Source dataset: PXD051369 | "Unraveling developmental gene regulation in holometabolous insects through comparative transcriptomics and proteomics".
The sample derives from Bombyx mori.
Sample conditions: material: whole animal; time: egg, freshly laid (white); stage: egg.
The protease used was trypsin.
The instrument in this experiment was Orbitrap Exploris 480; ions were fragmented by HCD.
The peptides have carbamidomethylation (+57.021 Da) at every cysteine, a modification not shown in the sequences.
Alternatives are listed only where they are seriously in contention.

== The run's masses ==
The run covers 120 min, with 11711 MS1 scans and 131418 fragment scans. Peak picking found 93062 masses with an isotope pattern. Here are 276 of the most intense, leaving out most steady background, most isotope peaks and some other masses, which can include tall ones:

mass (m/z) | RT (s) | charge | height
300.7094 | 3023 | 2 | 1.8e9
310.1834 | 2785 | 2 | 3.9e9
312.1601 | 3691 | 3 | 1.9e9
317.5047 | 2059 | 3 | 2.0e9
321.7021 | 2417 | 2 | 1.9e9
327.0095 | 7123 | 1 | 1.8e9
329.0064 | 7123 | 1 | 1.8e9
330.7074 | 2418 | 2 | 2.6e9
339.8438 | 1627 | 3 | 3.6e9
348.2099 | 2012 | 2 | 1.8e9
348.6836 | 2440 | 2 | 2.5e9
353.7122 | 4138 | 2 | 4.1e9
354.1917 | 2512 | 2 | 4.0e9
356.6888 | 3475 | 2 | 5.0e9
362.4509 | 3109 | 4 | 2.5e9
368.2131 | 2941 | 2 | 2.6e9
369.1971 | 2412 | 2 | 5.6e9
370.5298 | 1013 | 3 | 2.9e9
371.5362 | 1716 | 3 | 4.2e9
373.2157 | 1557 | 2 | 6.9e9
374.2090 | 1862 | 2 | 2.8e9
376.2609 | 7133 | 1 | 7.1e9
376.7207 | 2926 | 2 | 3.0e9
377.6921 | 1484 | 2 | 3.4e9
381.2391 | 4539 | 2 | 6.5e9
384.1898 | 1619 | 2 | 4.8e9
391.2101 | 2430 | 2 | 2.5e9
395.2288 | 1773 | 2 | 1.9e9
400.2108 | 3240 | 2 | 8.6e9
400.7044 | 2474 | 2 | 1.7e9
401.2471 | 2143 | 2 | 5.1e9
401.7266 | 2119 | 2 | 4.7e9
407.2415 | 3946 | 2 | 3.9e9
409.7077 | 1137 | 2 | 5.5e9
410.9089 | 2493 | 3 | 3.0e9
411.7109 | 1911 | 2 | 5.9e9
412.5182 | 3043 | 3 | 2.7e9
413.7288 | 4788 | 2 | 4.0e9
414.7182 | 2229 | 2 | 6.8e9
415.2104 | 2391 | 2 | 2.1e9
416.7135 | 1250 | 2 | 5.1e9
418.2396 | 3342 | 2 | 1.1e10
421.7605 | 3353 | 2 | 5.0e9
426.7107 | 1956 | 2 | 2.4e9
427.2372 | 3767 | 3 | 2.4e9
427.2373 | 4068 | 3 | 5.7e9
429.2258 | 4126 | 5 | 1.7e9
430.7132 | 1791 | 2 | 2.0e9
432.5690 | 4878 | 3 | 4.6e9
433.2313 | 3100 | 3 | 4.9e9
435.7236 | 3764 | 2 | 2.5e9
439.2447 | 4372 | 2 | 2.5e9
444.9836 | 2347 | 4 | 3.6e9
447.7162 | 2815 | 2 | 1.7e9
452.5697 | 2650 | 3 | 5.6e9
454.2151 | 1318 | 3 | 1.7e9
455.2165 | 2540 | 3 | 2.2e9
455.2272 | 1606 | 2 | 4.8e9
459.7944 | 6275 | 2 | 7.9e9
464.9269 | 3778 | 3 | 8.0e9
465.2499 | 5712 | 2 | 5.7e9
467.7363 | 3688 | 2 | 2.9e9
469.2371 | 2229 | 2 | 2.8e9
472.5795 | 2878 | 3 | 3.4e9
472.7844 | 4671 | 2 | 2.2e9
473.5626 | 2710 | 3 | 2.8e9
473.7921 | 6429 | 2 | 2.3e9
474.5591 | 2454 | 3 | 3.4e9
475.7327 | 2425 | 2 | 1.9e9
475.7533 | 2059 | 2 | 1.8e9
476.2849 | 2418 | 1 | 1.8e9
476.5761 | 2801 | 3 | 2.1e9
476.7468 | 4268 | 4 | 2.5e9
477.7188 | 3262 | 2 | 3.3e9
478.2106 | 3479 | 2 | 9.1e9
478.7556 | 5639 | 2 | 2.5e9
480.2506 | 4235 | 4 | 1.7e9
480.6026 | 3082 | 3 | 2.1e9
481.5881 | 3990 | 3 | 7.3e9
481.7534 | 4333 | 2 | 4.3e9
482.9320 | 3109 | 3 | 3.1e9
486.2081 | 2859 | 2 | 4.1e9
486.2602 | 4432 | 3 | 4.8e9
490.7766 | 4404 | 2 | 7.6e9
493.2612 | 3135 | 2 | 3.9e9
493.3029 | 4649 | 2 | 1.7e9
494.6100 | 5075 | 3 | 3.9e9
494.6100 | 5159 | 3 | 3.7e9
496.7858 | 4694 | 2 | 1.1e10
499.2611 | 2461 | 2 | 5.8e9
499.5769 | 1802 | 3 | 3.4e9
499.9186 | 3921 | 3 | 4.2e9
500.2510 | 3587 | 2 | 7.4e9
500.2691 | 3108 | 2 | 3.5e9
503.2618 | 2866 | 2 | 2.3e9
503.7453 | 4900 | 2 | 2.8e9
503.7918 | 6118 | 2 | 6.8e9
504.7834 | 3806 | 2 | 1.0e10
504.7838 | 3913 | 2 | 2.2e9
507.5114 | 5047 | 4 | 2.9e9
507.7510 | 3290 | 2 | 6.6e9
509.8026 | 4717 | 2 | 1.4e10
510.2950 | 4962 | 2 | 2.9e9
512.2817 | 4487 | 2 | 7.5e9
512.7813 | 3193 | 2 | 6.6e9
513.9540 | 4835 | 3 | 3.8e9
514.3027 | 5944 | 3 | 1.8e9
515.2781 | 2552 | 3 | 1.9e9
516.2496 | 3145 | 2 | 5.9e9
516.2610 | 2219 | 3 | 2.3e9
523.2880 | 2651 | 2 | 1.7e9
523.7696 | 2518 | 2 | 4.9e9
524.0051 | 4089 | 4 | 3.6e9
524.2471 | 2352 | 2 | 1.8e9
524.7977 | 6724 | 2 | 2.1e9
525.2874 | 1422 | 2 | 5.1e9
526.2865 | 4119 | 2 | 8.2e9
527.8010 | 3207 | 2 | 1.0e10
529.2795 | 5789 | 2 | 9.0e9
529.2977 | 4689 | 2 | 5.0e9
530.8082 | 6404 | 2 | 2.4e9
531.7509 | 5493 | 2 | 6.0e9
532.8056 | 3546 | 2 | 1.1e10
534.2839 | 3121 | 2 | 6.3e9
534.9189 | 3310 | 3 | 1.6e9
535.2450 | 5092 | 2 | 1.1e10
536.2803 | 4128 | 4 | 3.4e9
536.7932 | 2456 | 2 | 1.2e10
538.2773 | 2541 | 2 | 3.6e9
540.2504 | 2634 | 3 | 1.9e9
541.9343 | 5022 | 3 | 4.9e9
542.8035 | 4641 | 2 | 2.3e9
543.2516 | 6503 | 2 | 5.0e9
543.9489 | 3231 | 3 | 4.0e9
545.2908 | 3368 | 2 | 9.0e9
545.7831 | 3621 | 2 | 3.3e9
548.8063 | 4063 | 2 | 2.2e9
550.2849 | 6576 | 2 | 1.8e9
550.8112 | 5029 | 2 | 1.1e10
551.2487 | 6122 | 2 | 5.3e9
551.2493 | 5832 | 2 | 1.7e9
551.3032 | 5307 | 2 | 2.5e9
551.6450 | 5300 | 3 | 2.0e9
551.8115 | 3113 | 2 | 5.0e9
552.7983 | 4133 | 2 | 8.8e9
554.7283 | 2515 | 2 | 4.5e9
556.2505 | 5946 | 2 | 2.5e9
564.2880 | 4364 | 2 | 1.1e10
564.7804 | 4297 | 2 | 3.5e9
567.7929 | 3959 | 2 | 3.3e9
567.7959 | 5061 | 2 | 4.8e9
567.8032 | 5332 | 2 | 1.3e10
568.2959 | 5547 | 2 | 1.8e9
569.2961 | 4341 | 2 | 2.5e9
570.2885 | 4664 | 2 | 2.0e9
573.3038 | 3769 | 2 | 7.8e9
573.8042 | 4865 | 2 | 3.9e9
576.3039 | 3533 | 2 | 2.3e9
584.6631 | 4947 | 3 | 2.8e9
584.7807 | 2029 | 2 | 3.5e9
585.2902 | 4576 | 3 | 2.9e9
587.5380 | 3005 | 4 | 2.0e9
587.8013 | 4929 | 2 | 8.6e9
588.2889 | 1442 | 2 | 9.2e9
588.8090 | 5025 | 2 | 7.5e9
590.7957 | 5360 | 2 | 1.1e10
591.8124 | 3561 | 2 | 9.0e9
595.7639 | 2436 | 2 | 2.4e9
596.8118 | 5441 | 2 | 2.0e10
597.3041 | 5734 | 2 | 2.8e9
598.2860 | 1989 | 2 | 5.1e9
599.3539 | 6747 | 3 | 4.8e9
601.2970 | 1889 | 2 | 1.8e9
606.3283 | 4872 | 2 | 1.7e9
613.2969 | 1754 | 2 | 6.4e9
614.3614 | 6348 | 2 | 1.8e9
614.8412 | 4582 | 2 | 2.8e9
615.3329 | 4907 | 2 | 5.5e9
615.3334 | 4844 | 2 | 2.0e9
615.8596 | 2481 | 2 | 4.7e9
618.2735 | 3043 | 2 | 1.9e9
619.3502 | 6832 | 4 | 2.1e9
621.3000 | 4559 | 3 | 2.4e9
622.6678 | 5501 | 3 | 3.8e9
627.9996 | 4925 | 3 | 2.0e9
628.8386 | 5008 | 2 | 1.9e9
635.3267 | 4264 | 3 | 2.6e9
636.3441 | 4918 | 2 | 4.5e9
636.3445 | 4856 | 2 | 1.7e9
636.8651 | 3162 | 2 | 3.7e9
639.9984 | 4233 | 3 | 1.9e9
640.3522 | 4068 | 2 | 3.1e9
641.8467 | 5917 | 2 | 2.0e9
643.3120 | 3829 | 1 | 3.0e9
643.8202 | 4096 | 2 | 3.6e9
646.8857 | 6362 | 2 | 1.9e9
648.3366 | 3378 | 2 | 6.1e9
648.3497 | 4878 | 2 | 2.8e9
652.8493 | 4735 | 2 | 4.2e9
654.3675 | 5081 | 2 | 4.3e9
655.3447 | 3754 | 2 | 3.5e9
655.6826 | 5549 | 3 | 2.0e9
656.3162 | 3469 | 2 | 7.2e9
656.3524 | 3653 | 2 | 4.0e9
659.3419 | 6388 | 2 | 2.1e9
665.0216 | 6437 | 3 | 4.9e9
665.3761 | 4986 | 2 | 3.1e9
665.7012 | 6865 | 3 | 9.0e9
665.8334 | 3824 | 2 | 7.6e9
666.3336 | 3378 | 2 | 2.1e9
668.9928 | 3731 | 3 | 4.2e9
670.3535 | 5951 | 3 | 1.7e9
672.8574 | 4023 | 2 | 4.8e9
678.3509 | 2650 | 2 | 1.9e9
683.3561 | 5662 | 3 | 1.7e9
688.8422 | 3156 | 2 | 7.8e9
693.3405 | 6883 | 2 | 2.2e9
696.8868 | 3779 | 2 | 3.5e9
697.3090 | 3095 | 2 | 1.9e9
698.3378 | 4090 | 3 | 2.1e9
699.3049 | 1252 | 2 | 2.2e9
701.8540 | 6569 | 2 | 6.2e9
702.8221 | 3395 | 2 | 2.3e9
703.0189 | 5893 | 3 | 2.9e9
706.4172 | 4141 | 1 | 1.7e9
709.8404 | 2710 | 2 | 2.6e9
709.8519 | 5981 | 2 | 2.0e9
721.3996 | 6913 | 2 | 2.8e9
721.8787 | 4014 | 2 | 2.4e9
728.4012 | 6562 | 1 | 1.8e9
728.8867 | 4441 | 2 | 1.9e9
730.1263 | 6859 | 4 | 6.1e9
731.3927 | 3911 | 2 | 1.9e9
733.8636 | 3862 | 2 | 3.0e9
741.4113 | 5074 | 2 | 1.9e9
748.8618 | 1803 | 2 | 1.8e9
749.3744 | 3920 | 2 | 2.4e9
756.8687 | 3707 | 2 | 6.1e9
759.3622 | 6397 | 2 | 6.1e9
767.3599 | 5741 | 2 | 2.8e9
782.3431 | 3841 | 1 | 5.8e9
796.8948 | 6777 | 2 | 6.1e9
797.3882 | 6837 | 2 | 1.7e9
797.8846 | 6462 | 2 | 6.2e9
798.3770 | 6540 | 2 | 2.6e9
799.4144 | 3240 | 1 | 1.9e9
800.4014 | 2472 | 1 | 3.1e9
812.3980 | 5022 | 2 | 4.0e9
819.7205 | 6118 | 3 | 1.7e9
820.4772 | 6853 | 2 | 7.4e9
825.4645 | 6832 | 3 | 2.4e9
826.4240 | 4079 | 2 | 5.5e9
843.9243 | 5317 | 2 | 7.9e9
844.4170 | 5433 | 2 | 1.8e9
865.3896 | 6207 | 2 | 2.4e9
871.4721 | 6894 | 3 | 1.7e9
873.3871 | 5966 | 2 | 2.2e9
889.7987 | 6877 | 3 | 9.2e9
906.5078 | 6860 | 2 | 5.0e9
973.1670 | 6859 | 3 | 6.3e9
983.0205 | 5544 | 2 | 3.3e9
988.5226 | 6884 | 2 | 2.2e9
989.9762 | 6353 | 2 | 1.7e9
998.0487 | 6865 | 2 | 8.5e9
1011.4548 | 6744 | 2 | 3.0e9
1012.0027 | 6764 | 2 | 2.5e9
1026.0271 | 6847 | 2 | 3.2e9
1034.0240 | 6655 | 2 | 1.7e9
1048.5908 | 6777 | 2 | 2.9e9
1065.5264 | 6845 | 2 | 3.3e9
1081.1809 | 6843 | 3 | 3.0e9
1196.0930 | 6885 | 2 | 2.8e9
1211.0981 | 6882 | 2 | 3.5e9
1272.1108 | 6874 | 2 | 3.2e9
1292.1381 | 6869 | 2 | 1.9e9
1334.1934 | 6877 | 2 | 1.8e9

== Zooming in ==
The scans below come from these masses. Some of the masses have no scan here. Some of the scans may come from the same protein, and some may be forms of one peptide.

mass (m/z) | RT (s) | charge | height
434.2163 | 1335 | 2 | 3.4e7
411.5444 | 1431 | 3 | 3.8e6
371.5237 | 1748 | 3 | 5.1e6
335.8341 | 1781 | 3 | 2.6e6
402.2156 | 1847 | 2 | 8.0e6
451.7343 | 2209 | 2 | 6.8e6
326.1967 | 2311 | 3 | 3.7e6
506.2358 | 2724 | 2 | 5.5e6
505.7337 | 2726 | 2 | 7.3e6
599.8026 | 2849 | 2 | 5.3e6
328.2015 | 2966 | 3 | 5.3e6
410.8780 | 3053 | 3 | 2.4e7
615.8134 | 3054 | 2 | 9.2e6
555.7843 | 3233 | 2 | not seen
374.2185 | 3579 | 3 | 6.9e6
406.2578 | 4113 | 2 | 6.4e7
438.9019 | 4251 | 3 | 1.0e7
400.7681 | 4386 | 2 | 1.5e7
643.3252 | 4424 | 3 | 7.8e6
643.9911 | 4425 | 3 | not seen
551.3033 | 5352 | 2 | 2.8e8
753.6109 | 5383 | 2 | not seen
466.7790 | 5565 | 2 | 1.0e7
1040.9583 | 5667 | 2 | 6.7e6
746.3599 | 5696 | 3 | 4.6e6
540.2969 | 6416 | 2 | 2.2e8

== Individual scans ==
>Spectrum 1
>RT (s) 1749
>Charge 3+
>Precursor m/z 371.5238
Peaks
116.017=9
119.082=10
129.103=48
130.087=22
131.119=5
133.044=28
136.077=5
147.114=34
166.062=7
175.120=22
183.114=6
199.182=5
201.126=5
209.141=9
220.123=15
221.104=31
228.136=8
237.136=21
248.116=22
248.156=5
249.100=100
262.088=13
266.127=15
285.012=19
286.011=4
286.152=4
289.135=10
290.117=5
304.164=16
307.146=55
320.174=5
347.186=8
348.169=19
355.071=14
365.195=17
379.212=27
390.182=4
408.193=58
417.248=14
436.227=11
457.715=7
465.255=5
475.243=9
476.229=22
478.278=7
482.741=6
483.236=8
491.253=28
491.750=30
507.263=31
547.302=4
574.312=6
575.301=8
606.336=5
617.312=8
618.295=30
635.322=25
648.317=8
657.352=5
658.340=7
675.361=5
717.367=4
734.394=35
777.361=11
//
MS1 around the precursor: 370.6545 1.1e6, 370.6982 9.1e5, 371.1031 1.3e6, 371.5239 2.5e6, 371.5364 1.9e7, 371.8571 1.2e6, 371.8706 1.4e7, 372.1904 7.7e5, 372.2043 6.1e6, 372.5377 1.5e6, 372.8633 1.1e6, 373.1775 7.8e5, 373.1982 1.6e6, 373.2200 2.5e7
Best match: VVHEACIER [90%]
Source protein: Methionine aminopeptidase (A0A8R2HPT5)
Assignments:
133.044  immonium C(cam)
175.120  y1
286.152  y2-H2O
304.164  y2
417.248  y3
457.715  y7^2+
648.317  y5
777.361  y6
Likely co-fragmented peptide: IQHVQVTCK, charge 3, m/z 371.54; its peaks: y1 147.114, y2 307.146, b3 379.212, y3 408.193, b4 478.278, y4 507.263, b5 606.336, y5 635.322, y6 734.394

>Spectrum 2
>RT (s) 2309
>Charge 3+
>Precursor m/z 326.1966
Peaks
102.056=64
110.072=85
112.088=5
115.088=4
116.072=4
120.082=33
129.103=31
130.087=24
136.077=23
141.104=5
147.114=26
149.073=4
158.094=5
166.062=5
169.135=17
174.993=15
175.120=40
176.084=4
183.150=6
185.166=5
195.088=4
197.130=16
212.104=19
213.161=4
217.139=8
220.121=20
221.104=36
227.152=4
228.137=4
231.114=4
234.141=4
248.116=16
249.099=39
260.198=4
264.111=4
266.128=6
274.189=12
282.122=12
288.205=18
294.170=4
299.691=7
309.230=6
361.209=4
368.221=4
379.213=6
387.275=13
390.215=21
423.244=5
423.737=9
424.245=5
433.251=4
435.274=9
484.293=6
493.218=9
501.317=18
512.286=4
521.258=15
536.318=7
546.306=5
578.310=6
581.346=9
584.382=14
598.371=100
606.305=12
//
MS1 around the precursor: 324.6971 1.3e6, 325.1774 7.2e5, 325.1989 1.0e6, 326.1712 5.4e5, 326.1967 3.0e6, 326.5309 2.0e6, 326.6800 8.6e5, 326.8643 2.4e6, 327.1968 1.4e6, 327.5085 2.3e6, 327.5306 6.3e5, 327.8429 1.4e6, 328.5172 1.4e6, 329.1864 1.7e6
Best match: LQHPNIVR [99%]
Source protein: calcium/calmodulin-dependent protein kinase (CaMKII, D6RVR8)
Assignments:
110.072  immonium H
112.088  immonium R-NH3
158.094  y1-NH3
175.120  y1
274.189  y2
299.691  y5^2+
368.221  y6^2+
379.213  b3
387.275  y3
423.737  y7-NH3^2+
484.293  y4-NH3
501.317  y4
581.346  y5-NH3
598.371  y5

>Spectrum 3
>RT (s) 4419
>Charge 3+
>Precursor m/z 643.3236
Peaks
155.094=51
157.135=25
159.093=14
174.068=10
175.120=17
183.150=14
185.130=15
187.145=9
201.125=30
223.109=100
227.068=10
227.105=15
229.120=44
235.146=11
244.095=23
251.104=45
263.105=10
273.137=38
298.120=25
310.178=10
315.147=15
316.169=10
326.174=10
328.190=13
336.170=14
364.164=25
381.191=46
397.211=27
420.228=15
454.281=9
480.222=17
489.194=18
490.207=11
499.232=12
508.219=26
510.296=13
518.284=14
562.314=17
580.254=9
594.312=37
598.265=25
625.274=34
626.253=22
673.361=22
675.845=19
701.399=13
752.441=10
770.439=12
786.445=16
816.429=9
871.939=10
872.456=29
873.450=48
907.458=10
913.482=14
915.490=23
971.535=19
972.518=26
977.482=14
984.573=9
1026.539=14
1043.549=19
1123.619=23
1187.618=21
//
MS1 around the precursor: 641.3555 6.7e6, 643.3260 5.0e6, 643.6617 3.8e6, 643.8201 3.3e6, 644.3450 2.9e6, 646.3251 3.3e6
Best match: SYVEVYPIDESKPVM[+15.9949]R [90%]
Source protein: Uncharacterized protein (A0A8R2GBH3)
Assignments:
175.120  y1
223.109  a2
251.104  b2
454.281  y4-CH4SO
518.284  y4
562.314  y10-CH4SO^2+
594.312  y10^2+
675.845  y11^2+
913.482  y8-CH4SO
977.482  y8
1123.619  y10-CH4SO
1187.618  y10
Likely co-fragmented peptide: DQQEIYISYK, charge 2, m/z 643.82; its peaks: b2 244.095, y2 310.178, y3 397.211, y4 510.296, y5 673.361, y6 786.445, y7 915.490, y8 1043.549

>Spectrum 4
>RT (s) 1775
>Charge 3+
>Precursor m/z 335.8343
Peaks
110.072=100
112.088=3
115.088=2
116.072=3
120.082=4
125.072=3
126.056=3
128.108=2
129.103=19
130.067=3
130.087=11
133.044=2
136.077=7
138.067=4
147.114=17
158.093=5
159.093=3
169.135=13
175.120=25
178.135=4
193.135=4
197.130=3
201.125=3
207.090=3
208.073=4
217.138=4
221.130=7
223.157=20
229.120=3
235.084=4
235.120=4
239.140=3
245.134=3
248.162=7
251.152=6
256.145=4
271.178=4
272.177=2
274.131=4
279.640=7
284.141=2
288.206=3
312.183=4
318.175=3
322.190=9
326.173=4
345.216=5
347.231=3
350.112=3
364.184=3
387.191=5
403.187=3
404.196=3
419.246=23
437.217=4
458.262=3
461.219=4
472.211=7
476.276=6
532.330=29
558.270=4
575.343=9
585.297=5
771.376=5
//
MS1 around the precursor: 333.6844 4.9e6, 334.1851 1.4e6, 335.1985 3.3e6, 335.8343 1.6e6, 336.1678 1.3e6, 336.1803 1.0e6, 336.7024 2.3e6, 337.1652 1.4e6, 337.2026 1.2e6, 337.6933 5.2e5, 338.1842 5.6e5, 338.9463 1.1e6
Best match: HPWICHR [99%]
Source protein: calcium/calmodulin-dependent protein kinase (CaMKII, D6RVR8)
Assignments:
110.072  immonium H
112.088  immonium R-NH3
133.044  immonium C(cam)
158.093  y1-NH3
159.093  immonium W
175.120  y1
235.120  b2
312.183  y2
403.187  b3-H2O
472.211  y3
585.297  y4
771.376  y5

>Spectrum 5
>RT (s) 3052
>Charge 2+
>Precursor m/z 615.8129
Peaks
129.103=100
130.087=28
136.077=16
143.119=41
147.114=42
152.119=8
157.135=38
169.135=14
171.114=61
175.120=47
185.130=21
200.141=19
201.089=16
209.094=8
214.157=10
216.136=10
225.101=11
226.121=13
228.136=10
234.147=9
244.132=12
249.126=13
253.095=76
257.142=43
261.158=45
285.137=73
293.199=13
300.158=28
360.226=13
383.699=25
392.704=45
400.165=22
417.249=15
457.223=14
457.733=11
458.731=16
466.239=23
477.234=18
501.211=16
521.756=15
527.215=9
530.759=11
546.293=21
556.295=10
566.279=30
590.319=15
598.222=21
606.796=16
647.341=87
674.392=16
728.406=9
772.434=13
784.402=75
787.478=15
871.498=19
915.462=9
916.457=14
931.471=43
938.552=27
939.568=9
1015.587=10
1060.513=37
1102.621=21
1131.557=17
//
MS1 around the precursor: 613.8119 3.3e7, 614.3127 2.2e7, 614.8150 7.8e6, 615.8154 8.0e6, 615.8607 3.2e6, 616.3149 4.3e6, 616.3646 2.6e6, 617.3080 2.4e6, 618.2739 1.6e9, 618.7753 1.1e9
Best match: VAEFHTELER [99%]
Source protein: 26S proteasome non-ATPase regulatory subunit 8 (101737946, A0A8R2AKH9)
Assignments:
143.119  a2
171.114  b2
175.120  y1
201.089  AE internal
257.142  FH-CO internal
285.137  FH internal
300.158  b3
383.699  y6-H2O^2+
392.704  y6^2+
417.249  y3
466.239  y7^2+
521.756  y8-H2O^2+
530.759  y8^2+
546.293  y4
566.279  y9^2+
647.341  y5
784.402  y6
931.471  y7
1060.513  y8
1131.557  y9
Likely co-fragmented peptide: KSEVITNVVNK, charge 2, m/z 615.86; its peaks: y1 147.114, b2 216.136, y2 261.158, y3 360.226, y6 674.392, y7 787.478, b8 871.498, y9 1015.587, y10 1102.621

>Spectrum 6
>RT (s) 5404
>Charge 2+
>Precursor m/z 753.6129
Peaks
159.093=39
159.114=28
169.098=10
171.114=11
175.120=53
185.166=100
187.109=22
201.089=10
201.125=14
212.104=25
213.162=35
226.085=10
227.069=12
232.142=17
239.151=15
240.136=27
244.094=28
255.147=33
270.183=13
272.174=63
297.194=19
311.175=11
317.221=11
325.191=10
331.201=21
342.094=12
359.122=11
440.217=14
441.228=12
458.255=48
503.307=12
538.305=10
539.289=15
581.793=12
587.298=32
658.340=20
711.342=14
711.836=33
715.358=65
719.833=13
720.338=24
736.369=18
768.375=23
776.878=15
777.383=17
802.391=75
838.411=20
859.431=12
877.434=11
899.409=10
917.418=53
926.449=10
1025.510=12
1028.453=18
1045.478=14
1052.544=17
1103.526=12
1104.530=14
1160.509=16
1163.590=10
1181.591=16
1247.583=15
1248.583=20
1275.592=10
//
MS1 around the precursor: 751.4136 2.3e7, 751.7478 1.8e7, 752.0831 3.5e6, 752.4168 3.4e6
Best match: no peptide assigned

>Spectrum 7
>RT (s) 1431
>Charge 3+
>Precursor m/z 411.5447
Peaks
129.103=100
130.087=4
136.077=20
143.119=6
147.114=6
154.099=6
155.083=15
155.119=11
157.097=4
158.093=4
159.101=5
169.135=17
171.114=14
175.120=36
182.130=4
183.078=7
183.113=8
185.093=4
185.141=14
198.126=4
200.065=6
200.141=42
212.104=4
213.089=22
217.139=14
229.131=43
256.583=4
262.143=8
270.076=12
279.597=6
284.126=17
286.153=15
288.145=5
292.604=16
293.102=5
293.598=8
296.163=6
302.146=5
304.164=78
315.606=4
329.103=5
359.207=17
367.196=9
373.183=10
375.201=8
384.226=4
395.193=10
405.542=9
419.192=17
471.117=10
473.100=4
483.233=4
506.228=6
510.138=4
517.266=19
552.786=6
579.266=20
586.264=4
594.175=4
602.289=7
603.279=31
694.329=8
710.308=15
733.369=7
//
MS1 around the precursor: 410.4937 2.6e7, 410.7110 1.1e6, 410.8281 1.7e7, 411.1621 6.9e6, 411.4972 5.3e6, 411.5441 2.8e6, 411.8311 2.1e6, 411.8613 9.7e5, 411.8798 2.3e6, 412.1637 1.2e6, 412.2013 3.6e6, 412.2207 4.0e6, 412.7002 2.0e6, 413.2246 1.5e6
Best match: QAGSRPNYPSR [99%]
Source protein: Clathrin light chain (A0A8R1WHL9)
Assignments:
136.077  immonium Y
158.093  y1-NH3
175.120  y1
183.078  b2-NH3
229.131  a3
359.207  y3
405.542  precursor-H2O^3+
483.233  b5-NH3
517.266  y9^2+
552.786  y10^2+
694.329  b7-NH3
733.369  y6

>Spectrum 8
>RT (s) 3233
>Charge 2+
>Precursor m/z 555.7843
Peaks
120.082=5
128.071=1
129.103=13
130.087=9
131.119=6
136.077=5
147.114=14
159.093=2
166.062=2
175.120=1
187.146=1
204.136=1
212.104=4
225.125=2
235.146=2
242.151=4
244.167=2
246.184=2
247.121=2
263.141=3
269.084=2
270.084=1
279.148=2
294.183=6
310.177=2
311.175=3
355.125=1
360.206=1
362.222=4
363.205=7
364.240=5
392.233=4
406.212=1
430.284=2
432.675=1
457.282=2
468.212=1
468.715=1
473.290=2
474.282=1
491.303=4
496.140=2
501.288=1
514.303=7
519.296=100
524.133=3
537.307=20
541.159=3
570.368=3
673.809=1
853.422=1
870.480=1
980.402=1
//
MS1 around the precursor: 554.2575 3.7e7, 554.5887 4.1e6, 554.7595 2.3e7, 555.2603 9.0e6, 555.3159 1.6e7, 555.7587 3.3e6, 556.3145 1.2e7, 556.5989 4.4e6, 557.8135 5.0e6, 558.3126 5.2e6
Best match: KELEDWYK [90%]
Source protein: Clathrin light chain (A0A8R1WHL9)
Assignments:
129.103  y1-H2O
130.087  y1-NH3
136.077  immonium Y
147.114  y1
159.093  immonium W
310.177  y2
853.422  y6

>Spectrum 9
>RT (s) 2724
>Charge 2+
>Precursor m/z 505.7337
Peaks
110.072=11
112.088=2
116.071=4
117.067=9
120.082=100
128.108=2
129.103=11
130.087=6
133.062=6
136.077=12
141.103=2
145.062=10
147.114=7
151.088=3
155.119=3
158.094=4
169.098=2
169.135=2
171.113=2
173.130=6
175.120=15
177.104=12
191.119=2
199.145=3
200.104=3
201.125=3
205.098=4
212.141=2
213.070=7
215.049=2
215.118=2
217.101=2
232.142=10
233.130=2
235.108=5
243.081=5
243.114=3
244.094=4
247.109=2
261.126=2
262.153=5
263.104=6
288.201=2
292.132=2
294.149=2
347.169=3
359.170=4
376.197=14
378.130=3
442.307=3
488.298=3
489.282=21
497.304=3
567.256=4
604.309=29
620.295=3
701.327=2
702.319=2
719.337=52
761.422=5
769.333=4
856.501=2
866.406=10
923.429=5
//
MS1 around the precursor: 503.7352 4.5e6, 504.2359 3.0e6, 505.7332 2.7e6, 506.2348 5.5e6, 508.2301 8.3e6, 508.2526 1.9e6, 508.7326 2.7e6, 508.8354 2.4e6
Best match: SGFDDINSR [99%]
Source protein: Eukaryotic translation initiation factor 4H (733087, Q0ZB75)
Assignments:
112.088  immonium R-NH3
117.067  a2
120.082  immonium F
145.062  b2
158.094  y1-NH3
175.120  y1
177.104  GF-CO internal
205.098  GF internal
235.108  FD-CO internal
262.153  y2
263.104  FD internal
292.132  b3
359.170  y3-NH3
376.197  y3
378.130  FDD internal
489.282  y4
604.309  y5
701.327  y6-H2O
719.337  y6
866.406  y7
923.429  y8

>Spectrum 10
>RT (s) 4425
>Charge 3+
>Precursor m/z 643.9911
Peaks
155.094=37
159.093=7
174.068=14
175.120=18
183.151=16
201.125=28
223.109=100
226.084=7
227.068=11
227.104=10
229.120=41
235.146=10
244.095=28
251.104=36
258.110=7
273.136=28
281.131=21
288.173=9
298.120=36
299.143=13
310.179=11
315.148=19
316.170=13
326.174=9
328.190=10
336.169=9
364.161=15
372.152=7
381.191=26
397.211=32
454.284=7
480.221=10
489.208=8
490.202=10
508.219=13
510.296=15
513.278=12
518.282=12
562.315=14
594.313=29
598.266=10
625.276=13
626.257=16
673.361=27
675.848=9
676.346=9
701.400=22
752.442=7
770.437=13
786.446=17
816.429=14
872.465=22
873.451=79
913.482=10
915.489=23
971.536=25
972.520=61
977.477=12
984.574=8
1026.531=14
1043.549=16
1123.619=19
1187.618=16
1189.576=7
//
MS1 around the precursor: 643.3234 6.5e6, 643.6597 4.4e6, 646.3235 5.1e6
Best match: SYVEVYPIDESKPVM[+15.9949]R at M+2 [65%]
Source protein: Uncharacterized protein (A0A8R2GBH3), if the peptide is right
Assignments:
175.120  y1
223.109  a2
251.104  b2
454.284  y4-CH4SO
518.282  y4
562.315  y10-CH4SO^2+
594.313  y10^2+
675.848  y11^2+
676.346  y11^2+ isotope
913.482  y8-CH4SO
977.477  y8
1123.619  y10-CH4SO
1187.618  y10

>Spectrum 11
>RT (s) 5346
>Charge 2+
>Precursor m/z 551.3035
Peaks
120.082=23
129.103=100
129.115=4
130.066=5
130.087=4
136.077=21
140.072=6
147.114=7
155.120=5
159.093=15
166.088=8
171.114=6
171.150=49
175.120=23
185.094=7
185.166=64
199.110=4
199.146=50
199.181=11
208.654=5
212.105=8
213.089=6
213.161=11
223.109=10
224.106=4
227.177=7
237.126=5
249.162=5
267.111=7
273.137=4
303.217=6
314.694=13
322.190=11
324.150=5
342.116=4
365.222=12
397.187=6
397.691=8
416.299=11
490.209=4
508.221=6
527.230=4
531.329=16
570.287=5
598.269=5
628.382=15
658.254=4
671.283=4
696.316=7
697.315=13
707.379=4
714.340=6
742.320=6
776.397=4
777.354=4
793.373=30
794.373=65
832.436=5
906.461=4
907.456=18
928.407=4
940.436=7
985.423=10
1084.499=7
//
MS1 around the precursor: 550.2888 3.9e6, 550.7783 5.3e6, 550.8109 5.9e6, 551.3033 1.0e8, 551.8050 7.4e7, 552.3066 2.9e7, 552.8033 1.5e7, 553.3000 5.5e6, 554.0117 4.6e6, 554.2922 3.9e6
Best match: unknown

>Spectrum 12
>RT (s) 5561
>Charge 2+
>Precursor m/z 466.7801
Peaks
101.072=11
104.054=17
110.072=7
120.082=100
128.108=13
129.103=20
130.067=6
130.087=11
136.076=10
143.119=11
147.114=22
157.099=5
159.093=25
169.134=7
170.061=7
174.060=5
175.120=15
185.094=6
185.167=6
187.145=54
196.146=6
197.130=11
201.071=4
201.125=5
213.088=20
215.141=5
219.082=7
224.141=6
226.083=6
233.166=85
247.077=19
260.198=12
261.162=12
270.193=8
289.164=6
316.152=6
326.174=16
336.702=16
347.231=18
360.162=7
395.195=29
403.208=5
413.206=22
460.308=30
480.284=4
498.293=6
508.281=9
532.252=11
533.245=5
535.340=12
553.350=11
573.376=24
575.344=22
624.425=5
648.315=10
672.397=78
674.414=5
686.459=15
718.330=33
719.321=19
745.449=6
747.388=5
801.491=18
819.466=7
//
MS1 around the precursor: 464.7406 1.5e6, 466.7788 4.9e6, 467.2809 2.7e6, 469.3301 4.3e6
Best match: IFPDLSIK [99%]
Source protein: Eukaryotic translation initiation factor 4H (733087, Q0ZB75)
Assignments:
120.082  immonium F
129.103  y1-H2O
130.087  y1-NH3
147.114  y1
185.094  PD-CO internal
201.125  LS internal
213.088  PD internal
233.166  a2
260.198  y2
261.162  b2
316.152  DLS internal
326.174  PDL internal
336.702  y6^2+
347.231  y3
413.206  PDLS internal
575.344  y5
672.397  y6
819.466  y7
Likely co-fragmented peptide: MDILTAIR, charge 2, m/z 466.77; its peaks: y1 175.120, b2 247.077, b3 360.162, y5 573.376, y6 686.459, y7 801.491

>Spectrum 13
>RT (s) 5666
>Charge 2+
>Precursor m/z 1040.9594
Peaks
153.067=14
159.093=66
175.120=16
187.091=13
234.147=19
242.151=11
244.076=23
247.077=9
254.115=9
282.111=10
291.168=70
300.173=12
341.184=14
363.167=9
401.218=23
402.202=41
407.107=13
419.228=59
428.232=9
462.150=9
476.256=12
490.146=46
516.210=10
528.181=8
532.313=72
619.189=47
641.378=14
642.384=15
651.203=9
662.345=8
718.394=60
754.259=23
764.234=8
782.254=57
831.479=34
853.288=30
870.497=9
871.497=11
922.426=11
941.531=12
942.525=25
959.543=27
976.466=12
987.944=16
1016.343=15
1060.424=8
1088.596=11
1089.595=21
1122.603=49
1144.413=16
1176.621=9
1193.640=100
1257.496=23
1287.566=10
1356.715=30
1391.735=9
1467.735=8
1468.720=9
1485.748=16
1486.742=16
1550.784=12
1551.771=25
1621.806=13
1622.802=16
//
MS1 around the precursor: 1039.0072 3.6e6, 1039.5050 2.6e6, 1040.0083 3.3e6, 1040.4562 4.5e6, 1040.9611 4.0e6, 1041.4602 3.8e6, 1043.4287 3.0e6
Best match: no reliable match

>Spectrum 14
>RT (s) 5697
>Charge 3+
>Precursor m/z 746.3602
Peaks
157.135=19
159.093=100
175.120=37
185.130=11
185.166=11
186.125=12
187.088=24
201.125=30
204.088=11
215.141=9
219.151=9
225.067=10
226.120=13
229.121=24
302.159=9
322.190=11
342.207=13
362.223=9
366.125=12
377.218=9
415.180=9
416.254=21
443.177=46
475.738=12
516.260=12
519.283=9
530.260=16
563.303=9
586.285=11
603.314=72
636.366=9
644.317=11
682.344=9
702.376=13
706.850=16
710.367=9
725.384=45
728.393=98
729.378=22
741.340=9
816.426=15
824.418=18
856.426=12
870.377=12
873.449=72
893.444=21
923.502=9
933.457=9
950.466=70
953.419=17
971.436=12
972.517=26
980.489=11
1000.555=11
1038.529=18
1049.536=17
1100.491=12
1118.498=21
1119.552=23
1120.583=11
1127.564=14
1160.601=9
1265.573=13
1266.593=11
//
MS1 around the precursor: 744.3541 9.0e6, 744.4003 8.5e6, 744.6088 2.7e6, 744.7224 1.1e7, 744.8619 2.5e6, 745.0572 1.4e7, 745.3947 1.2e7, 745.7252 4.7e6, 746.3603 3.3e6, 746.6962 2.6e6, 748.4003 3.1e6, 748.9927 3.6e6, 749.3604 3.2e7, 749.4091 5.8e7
Best match: GFHGDLNETFFVGNVPETTR [99%]
Source protein: Methionine aminopeptidase (A0A8R2HPT5)
Assignments:
175.120  y1
187.088  b2-H2O
302.159  y5^2+
377.218  y3
586.285  y5-NH3
603.314  y5
702.376  y6
741.340  b7
816.426  y7
856.426  y8-NH3
870.377  b8
873.449  y8
953.419  b9-H2O
971.436  b9
972.517  y9
1100.491  b10-H2O
1118.498  b10
1265.573  b11

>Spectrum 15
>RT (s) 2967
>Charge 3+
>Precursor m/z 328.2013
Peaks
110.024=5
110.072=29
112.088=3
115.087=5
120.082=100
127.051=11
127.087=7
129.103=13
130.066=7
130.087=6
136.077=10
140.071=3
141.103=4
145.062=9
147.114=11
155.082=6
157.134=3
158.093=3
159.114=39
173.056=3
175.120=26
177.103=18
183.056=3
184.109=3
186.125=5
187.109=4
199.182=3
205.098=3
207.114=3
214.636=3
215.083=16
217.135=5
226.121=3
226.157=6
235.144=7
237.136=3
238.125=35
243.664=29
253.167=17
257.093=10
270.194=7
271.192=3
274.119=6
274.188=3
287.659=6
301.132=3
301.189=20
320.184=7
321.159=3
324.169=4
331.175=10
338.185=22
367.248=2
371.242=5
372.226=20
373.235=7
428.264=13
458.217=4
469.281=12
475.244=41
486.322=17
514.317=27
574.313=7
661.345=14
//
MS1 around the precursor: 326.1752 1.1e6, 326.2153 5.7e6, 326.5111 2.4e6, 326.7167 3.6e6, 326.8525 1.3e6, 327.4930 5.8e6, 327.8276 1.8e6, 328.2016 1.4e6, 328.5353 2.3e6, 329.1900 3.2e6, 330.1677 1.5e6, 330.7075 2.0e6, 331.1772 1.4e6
Best match: LRPFPAGPK [99%]
Source protein: Methionine aminopeptidase (A0A8R2HPT5)
Assignments:
112.088  immonium R-NH3
120.082  immonium F
127.087  b2-NH3^2+
129.103  y1-H2O
130.087  y1-NH3
147.114  y1
175.120  b3-H2O^2+
226.121  PAG internal
226.157  y2-H2O
235.144  y5^2+
253.167  b2-NH3
270.194  b2
301.189  y3
367.248  b3
372.226  y4
469.281  y5
486.322  a4
514.317  b4

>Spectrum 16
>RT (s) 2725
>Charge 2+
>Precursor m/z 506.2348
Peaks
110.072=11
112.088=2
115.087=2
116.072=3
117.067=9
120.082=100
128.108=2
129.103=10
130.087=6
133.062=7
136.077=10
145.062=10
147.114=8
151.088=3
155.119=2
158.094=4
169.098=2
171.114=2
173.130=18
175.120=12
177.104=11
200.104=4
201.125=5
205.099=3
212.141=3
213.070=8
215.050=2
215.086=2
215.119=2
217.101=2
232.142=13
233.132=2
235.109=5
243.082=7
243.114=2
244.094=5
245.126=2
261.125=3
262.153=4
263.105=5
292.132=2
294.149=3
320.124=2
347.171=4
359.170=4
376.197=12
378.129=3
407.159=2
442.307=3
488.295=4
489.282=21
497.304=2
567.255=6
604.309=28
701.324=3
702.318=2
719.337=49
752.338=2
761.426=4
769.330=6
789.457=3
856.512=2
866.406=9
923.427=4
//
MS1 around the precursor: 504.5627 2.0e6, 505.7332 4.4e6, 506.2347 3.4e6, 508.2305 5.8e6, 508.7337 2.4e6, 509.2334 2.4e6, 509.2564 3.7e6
Best match: SGFDDINSR at M+1 [99%]
Source protein: Eukaryotic translation initiation factor 4H (733087, Q0ZB75)
Assignments:
112.088  immonium R-NH3
117.067  a2
120.082  immonium F
145.062  b2
158.094  y1-NH3
175.120  y1
177.104  GF-CO internal
205.099  GF internal
235.109  FD-CO internal
245.126  y2-NH3
262.153  y2
263.105  FD internal
292.132  b3
320.124  GFD internal
359.170  y3-NH3
376.197  y3
378.129  FDD internal
407.159  b4
489.282  y4
604.309  y5
701.324  y6-H2O
719.337  y6
866.406  y7
923.427  y8

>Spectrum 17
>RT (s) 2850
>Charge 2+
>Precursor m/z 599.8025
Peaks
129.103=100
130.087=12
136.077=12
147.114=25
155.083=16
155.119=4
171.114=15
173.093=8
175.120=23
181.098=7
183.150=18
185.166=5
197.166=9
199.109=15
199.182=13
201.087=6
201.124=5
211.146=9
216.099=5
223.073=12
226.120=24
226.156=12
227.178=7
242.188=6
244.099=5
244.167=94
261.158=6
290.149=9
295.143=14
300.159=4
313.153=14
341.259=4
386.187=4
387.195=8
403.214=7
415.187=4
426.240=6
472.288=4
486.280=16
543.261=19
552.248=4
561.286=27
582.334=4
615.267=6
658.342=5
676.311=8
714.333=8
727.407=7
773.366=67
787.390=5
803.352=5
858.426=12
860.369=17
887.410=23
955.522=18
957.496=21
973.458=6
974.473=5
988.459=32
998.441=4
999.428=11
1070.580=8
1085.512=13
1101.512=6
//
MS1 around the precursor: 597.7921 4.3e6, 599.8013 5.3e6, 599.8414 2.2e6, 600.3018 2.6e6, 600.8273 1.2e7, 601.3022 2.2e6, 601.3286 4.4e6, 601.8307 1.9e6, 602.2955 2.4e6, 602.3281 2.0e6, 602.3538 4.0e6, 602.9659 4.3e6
Best match: IPTNPDGTPMR [99%]
Source protein: Uncharacterized protein (A0A8R2GBH3)
Assignments:
175.120  y1
183.150  a2
211.146  b2
295.143  PTN-H2O internal
313.153  PTN internal
386.187  y3-NH3
403.214  y3
426.240  b4
543.261  y10^2+
561.286  y5
676.311  y6
773.366  y7
887.410  y8
988.459  y9
1085.512  y10

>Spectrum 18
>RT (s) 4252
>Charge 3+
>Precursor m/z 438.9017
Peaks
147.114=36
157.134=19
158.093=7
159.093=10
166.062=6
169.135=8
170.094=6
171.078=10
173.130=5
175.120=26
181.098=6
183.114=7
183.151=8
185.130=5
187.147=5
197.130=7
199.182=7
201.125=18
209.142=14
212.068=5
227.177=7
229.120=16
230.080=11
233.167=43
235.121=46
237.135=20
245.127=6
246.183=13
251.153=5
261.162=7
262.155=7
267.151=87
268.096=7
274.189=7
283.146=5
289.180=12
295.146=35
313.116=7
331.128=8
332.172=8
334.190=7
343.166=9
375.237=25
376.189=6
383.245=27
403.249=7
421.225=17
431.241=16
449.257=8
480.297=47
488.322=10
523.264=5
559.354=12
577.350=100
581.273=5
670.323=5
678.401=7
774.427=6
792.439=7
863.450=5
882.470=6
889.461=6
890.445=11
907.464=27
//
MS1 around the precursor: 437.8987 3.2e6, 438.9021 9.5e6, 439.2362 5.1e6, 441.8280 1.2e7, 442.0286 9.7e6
Best match: FFIDNTPPHVK [99%]
Source protein: calcium/calmodulin-dependent protein kinase (CaMKII, D6RVR8)
Assignments:
147.114  y1
201.125  ID-CO internal
209.142  HV-CO internal
229.120  ID internal
230.080  DN internal
233.167  FI-CO internal
235.121  PH internal
237.135  HV internal
246.183  y2
261.162  FI internal
267.151  a2
289.180  y5^2+
295.146  b2
313.116  DNT-H2O internal
331.128  DNT internal
332.172  PPH internal
334.190  PHV internal
343.166  IDN internal
376.189  FID internal
383.245  y3
431.241  PPHV internal
480.297  y4
523.264  b4
577.350  y5
678.401  y6
774.427  y7-H2O
792.439  y7
889.461  y8-H2O
890.445  y8-NH3
907.464  y8

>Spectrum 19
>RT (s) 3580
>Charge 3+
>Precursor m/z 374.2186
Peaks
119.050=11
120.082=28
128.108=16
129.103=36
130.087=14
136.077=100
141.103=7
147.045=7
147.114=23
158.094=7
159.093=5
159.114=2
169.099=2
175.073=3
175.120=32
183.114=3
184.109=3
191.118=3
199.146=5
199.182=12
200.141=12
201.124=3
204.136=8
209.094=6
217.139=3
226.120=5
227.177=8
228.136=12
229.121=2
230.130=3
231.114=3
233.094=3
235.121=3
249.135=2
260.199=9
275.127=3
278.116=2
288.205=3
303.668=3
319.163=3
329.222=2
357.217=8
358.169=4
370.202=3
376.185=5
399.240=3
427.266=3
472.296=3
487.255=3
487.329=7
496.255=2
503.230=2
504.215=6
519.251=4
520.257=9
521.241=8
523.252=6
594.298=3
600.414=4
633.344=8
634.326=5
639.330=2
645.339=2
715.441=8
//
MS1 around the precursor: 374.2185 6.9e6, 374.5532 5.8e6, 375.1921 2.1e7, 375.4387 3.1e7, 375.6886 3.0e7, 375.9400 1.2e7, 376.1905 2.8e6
Best match: YNKDLLNLK [99%]
Source protein: Uncharacterized protein (A0A8R2GBH3)
Assignments:
129.103  y1-H2O
130.087  y1-NH3
136.077  immonium Y
147.114  y1
260.199  y2
278.116  b2
357.217  y3-NH3
487.329  y4
503.230  b4-H2O
504.215  b4-NH3
521.241  b4
600.414  y5
634.326  b5
715.441  y6

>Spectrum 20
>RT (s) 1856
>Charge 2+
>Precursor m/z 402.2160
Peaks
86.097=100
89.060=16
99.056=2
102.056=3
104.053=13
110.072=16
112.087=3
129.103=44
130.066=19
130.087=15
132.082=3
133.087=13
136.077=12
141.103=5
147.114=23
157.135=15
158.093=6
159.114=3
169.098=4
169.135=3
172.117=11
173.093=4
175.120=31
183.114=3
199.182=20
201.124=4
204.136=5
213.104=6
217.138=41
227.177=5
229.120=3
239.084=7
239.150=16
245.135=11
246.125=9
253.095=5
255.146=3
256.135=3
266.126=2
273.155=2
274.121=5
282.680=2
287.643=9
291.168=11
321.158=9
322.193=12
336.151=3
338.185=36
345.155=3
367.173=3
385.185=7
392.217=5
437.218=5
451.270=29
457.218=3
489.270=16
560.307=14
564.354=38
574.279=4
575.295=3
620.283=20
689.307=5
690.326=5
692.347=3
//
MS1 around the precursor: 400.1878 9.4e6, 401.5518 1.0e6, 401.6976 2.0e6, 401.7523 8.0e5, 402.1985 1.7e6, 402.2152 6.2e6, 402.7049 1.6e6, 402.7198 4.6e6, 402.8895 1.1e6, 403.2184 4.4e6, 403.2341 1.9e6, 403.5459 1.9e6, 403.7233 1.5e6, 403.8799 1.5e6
Best match: unidentified

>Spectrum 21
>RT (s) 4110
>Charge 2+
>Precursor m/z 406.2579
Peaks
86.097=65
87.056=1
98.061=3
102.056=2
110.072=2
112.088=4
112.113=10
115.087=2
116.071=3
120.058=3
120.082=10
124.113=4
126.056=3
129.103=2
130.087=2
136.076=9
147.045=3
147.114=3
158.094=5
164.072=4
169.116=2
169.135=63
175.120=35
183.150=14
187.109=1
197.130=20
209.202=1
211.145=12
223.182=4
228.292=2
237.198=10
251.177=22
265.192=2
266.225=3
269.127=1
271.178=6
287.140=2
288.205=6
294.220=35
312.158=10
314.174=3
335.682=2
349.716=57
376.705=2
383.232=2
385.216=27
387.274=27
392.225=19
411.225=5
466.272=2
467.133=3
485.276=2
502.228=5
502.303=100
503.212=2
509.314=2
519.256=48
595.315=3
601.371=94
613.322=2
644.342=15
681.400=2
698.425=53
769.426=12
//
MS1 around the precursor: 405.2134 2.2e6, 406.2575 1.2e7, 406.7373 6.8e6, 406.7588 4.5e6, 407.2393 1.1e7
Best match: LPVDVIR [99%]
Source protein: 26S proteasome non-ATPase regulatory subunit 8 (101737946, A0A8R2AKH9)
Assignments:
86.097  immonium L/I
112.088  immonium R-NH3
158.094  y1-NH3
169.135  PV-CO internal
175.120  y1
183.150  a2
197.130  PV internal
211.145  b2
271.178  y2-NH3
288.205  y2
312.158  PVD internal
314.174  VDV internal
349.716  y6^2+
387.274  y3
411.225  PVDV internal
485.276  y4-NH3
502.303  y4
601.371  y5
681.400  y6-NH3
698.425  y6

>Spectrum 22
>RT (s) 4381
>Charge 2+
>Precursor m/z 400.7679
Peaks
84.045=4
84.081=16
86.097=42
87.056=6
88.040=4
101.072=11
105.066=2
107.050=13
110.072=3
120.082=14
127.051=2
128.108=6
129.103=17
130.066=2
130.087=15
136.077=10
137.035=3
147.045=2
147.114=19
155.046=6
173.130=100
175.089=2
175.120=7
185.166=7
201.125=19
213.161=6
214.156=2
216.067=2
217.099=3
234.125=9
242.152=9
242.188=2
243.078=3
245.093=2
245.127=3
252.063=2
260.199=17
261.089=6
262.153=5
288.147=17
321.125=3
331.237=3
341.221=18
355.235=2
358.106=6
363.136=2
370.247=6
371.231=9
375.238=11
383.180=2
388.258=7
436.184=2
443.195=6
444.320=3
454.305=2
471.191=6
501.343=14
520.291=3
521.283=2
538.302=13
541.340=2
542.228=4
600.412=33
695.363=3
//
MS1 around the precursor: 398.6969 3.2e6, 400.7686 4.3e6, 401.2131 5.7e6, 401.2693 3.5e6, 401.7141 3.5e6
Best match: SIVLQLK [98%]
Source protein: Clathrin light chain (A0A8R1WHL9)
Assignments:
84.045  immonium Q-NH3
84.081  immonium K-NH3
86.097  immonium L/I
101.072  immonium Q
129.103  y1-H2O
130.087  y1-NH3
147.114  y1
173.130  a2
185.166  IV-CO internal
201.125  b2
213.161  IV internal
214.156  LQ-CO internal
242.152  LQ internal
242.188  y2-H2O
260.199  y2
341.221  VLQ internal
355.235  LQL internal
370.247  y3-H2O
371.231  y3-NH3
388.258  y3
454.305  IVLQ internal
501.343  y4
541.340  b5
600.412  y5

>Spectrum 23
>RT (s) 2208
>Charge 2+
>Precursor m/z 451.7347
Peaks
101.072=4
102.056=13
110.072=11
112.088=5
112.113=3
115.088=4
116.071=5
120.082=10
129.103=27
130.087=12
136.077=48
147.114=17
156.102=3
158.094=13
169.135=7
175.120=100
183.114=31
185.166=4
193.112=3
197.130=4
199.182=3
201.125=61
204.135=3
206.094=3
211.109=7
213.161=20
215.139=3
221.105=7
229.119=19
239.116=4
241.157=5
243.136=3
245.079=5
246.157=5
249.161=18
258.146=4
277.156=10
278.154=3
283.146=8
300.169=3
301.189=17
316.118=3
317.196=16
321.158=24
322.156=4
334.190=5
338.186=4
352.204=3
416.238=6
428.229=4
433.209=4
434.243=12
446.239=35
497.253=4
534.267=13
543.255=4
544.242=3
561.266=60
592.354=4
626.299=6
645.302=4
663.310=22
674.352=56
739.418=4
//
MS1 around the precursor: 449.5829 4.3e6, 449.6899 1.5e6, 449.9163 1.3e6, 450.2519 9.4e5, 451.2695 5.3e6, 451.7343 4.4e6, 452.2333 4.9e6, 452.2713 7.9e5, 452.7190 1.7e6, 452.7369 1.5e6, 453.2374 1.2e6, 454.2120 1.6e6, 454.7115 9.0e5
Best match: EVLDEAAR [99%]
Source protein: Methionine aminopeptidase (A0A8R2HPT5)
Assignments:
102.056  a1
112.088  immonium R-NH3
158.094  y1-NH3
175.120  y1
185.166  VL-CO internal
201.125  a2
211.109  b2-H2O
213.161  VL internal
229.119  b2
245.079  DE internal
246.157  y2
300.169  y3-NH3
316.118  DEA internal
317.196  y3
428.229  y4-H2O
446.239  y4
543.255  y5-H2O
544.242  y5-NH3
561.266  y5
674.352  y6

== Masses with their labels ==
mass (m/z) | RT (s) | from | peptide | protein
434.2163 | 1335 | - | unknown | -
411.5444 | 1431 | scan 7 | QAGSRPNYPSR | Clathrin light chain (A0A8R1WHL9)
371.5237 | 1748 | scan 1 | VVHEACIER | Methionine aminopeptidase (A0A8R2HPT5)
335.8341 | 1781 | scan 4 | HPWICHR | CaMKII
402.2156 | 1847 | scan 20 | unknown | -
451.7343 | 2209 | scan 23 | EVLDEAAR | Methionine aminopeptidase (A0A8R2HPT5)
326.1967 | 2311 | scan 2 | LQHPNIVR | CaMKII
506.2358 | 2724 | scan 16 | SGFDDINSR at M+1 | Eukaryotic translation initiation factor 4H (Q0ZB75)
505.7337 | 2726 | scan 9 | SGFDDINSR | Eukaryotic translation initiation factor 4H (Q0ZB75)
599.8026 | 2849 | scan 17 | IPTNPDGTPMR | Uncharacterized protein (A0A8R2GBH3)
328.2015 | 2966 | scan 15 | LRPFPAGPK | Methionine aminopeptidase (A0A8R2HPT5)
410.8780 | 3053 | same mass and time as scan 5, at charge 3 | VAEFHTELER | 26S proteasome non-ATPase regulatory subunit 8 (A0A8R2AKH9)
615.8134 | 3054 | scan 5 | VAEFHTELER | 26S proteasome non-ATPase regulatory subunit 8 (A0A8R2AKH9)
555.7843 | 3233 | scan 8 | KELEDWYK | Clathrin light chain (A0A8R1WHL9)
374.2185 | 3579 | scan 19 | YNKDLLNLK | Uncharacterized protein (A0A8R2GBH3)
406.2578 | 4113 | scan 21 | LPVDVIR | 26S proteasome non-ATPase regulatory subunit 8 (A0A8R2AKH9)
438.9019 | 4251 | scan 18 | FFIDNTPPHVK | CaMKII
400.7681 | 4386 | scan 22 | SIVLQLK | Clathrin light chain (A0A8R1WHL9)
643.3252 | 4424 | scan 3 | SYVEVYPIDESKPVM[+15.9949]R | Uncharacterized protein (A0A8R2GBH3)
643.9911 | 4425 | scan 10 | SYVEVYPIDESKPVM[+15.9949]R at M+2 (uncertain) | Uncharacterized protein (A0A8R2GBH3), if the peptide is right
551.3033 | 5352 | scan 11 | unknown | -
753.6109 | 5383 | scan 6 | unknown | -
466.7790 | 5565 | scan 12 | IFPDLSIK | Eukaryotic translation initiation factor 4H (Q0ZB75)
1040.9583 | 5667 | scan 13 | unknown | -
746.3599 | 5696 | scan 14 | GFHGDLNETFFVGNVPETTR | Methionine aminopeptidase (A0A8R2HPT5)
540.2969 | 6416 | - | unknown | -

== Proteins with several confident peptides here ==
- Scans 1, 14, 15 and 23: 4 peptides of Methionine aminopeptidase (A0A8R2HPT5). These scans cover residues 132-140, 192-199, 213-221 and 271-290 of its 438 residues.
- Scans 2, 4 and 18: 3 peptides of calcium/calmodulin-dependent protein kinase (CaMKII, D6RVR8). These scans cover residues 71-78, 272-278 and 439-449 of its 510 residues.
- Scans 3, 17 and 19: 3 peptides of Uncharacterized protein (A0A8R2GBH3). These scans cover residues 94-109, 119-127 and 1693-1703 of its 1704 residues. Scan 10 may belong here too.
- Scans 5 and 21: 2 peptides of 26S proteasome non-ATPase regulatory subunit 8 (101737946, A0A8R2AKH9). These scans cover residues 121-137 of its 268 residues.
- Scans 7, 8 and 22: 3 peptides of Clathrin light chain (A0A8R1WHL9). These scans cover residues 122-129 and 189-206 of its 211 residues.
- Scans 9, 12 and 16: 2 peptides of Eukaryotic translation initiation factor 4H (733087, Q0ZB75). These scans cover residues 9-17 and 56-63 of its 271 residues.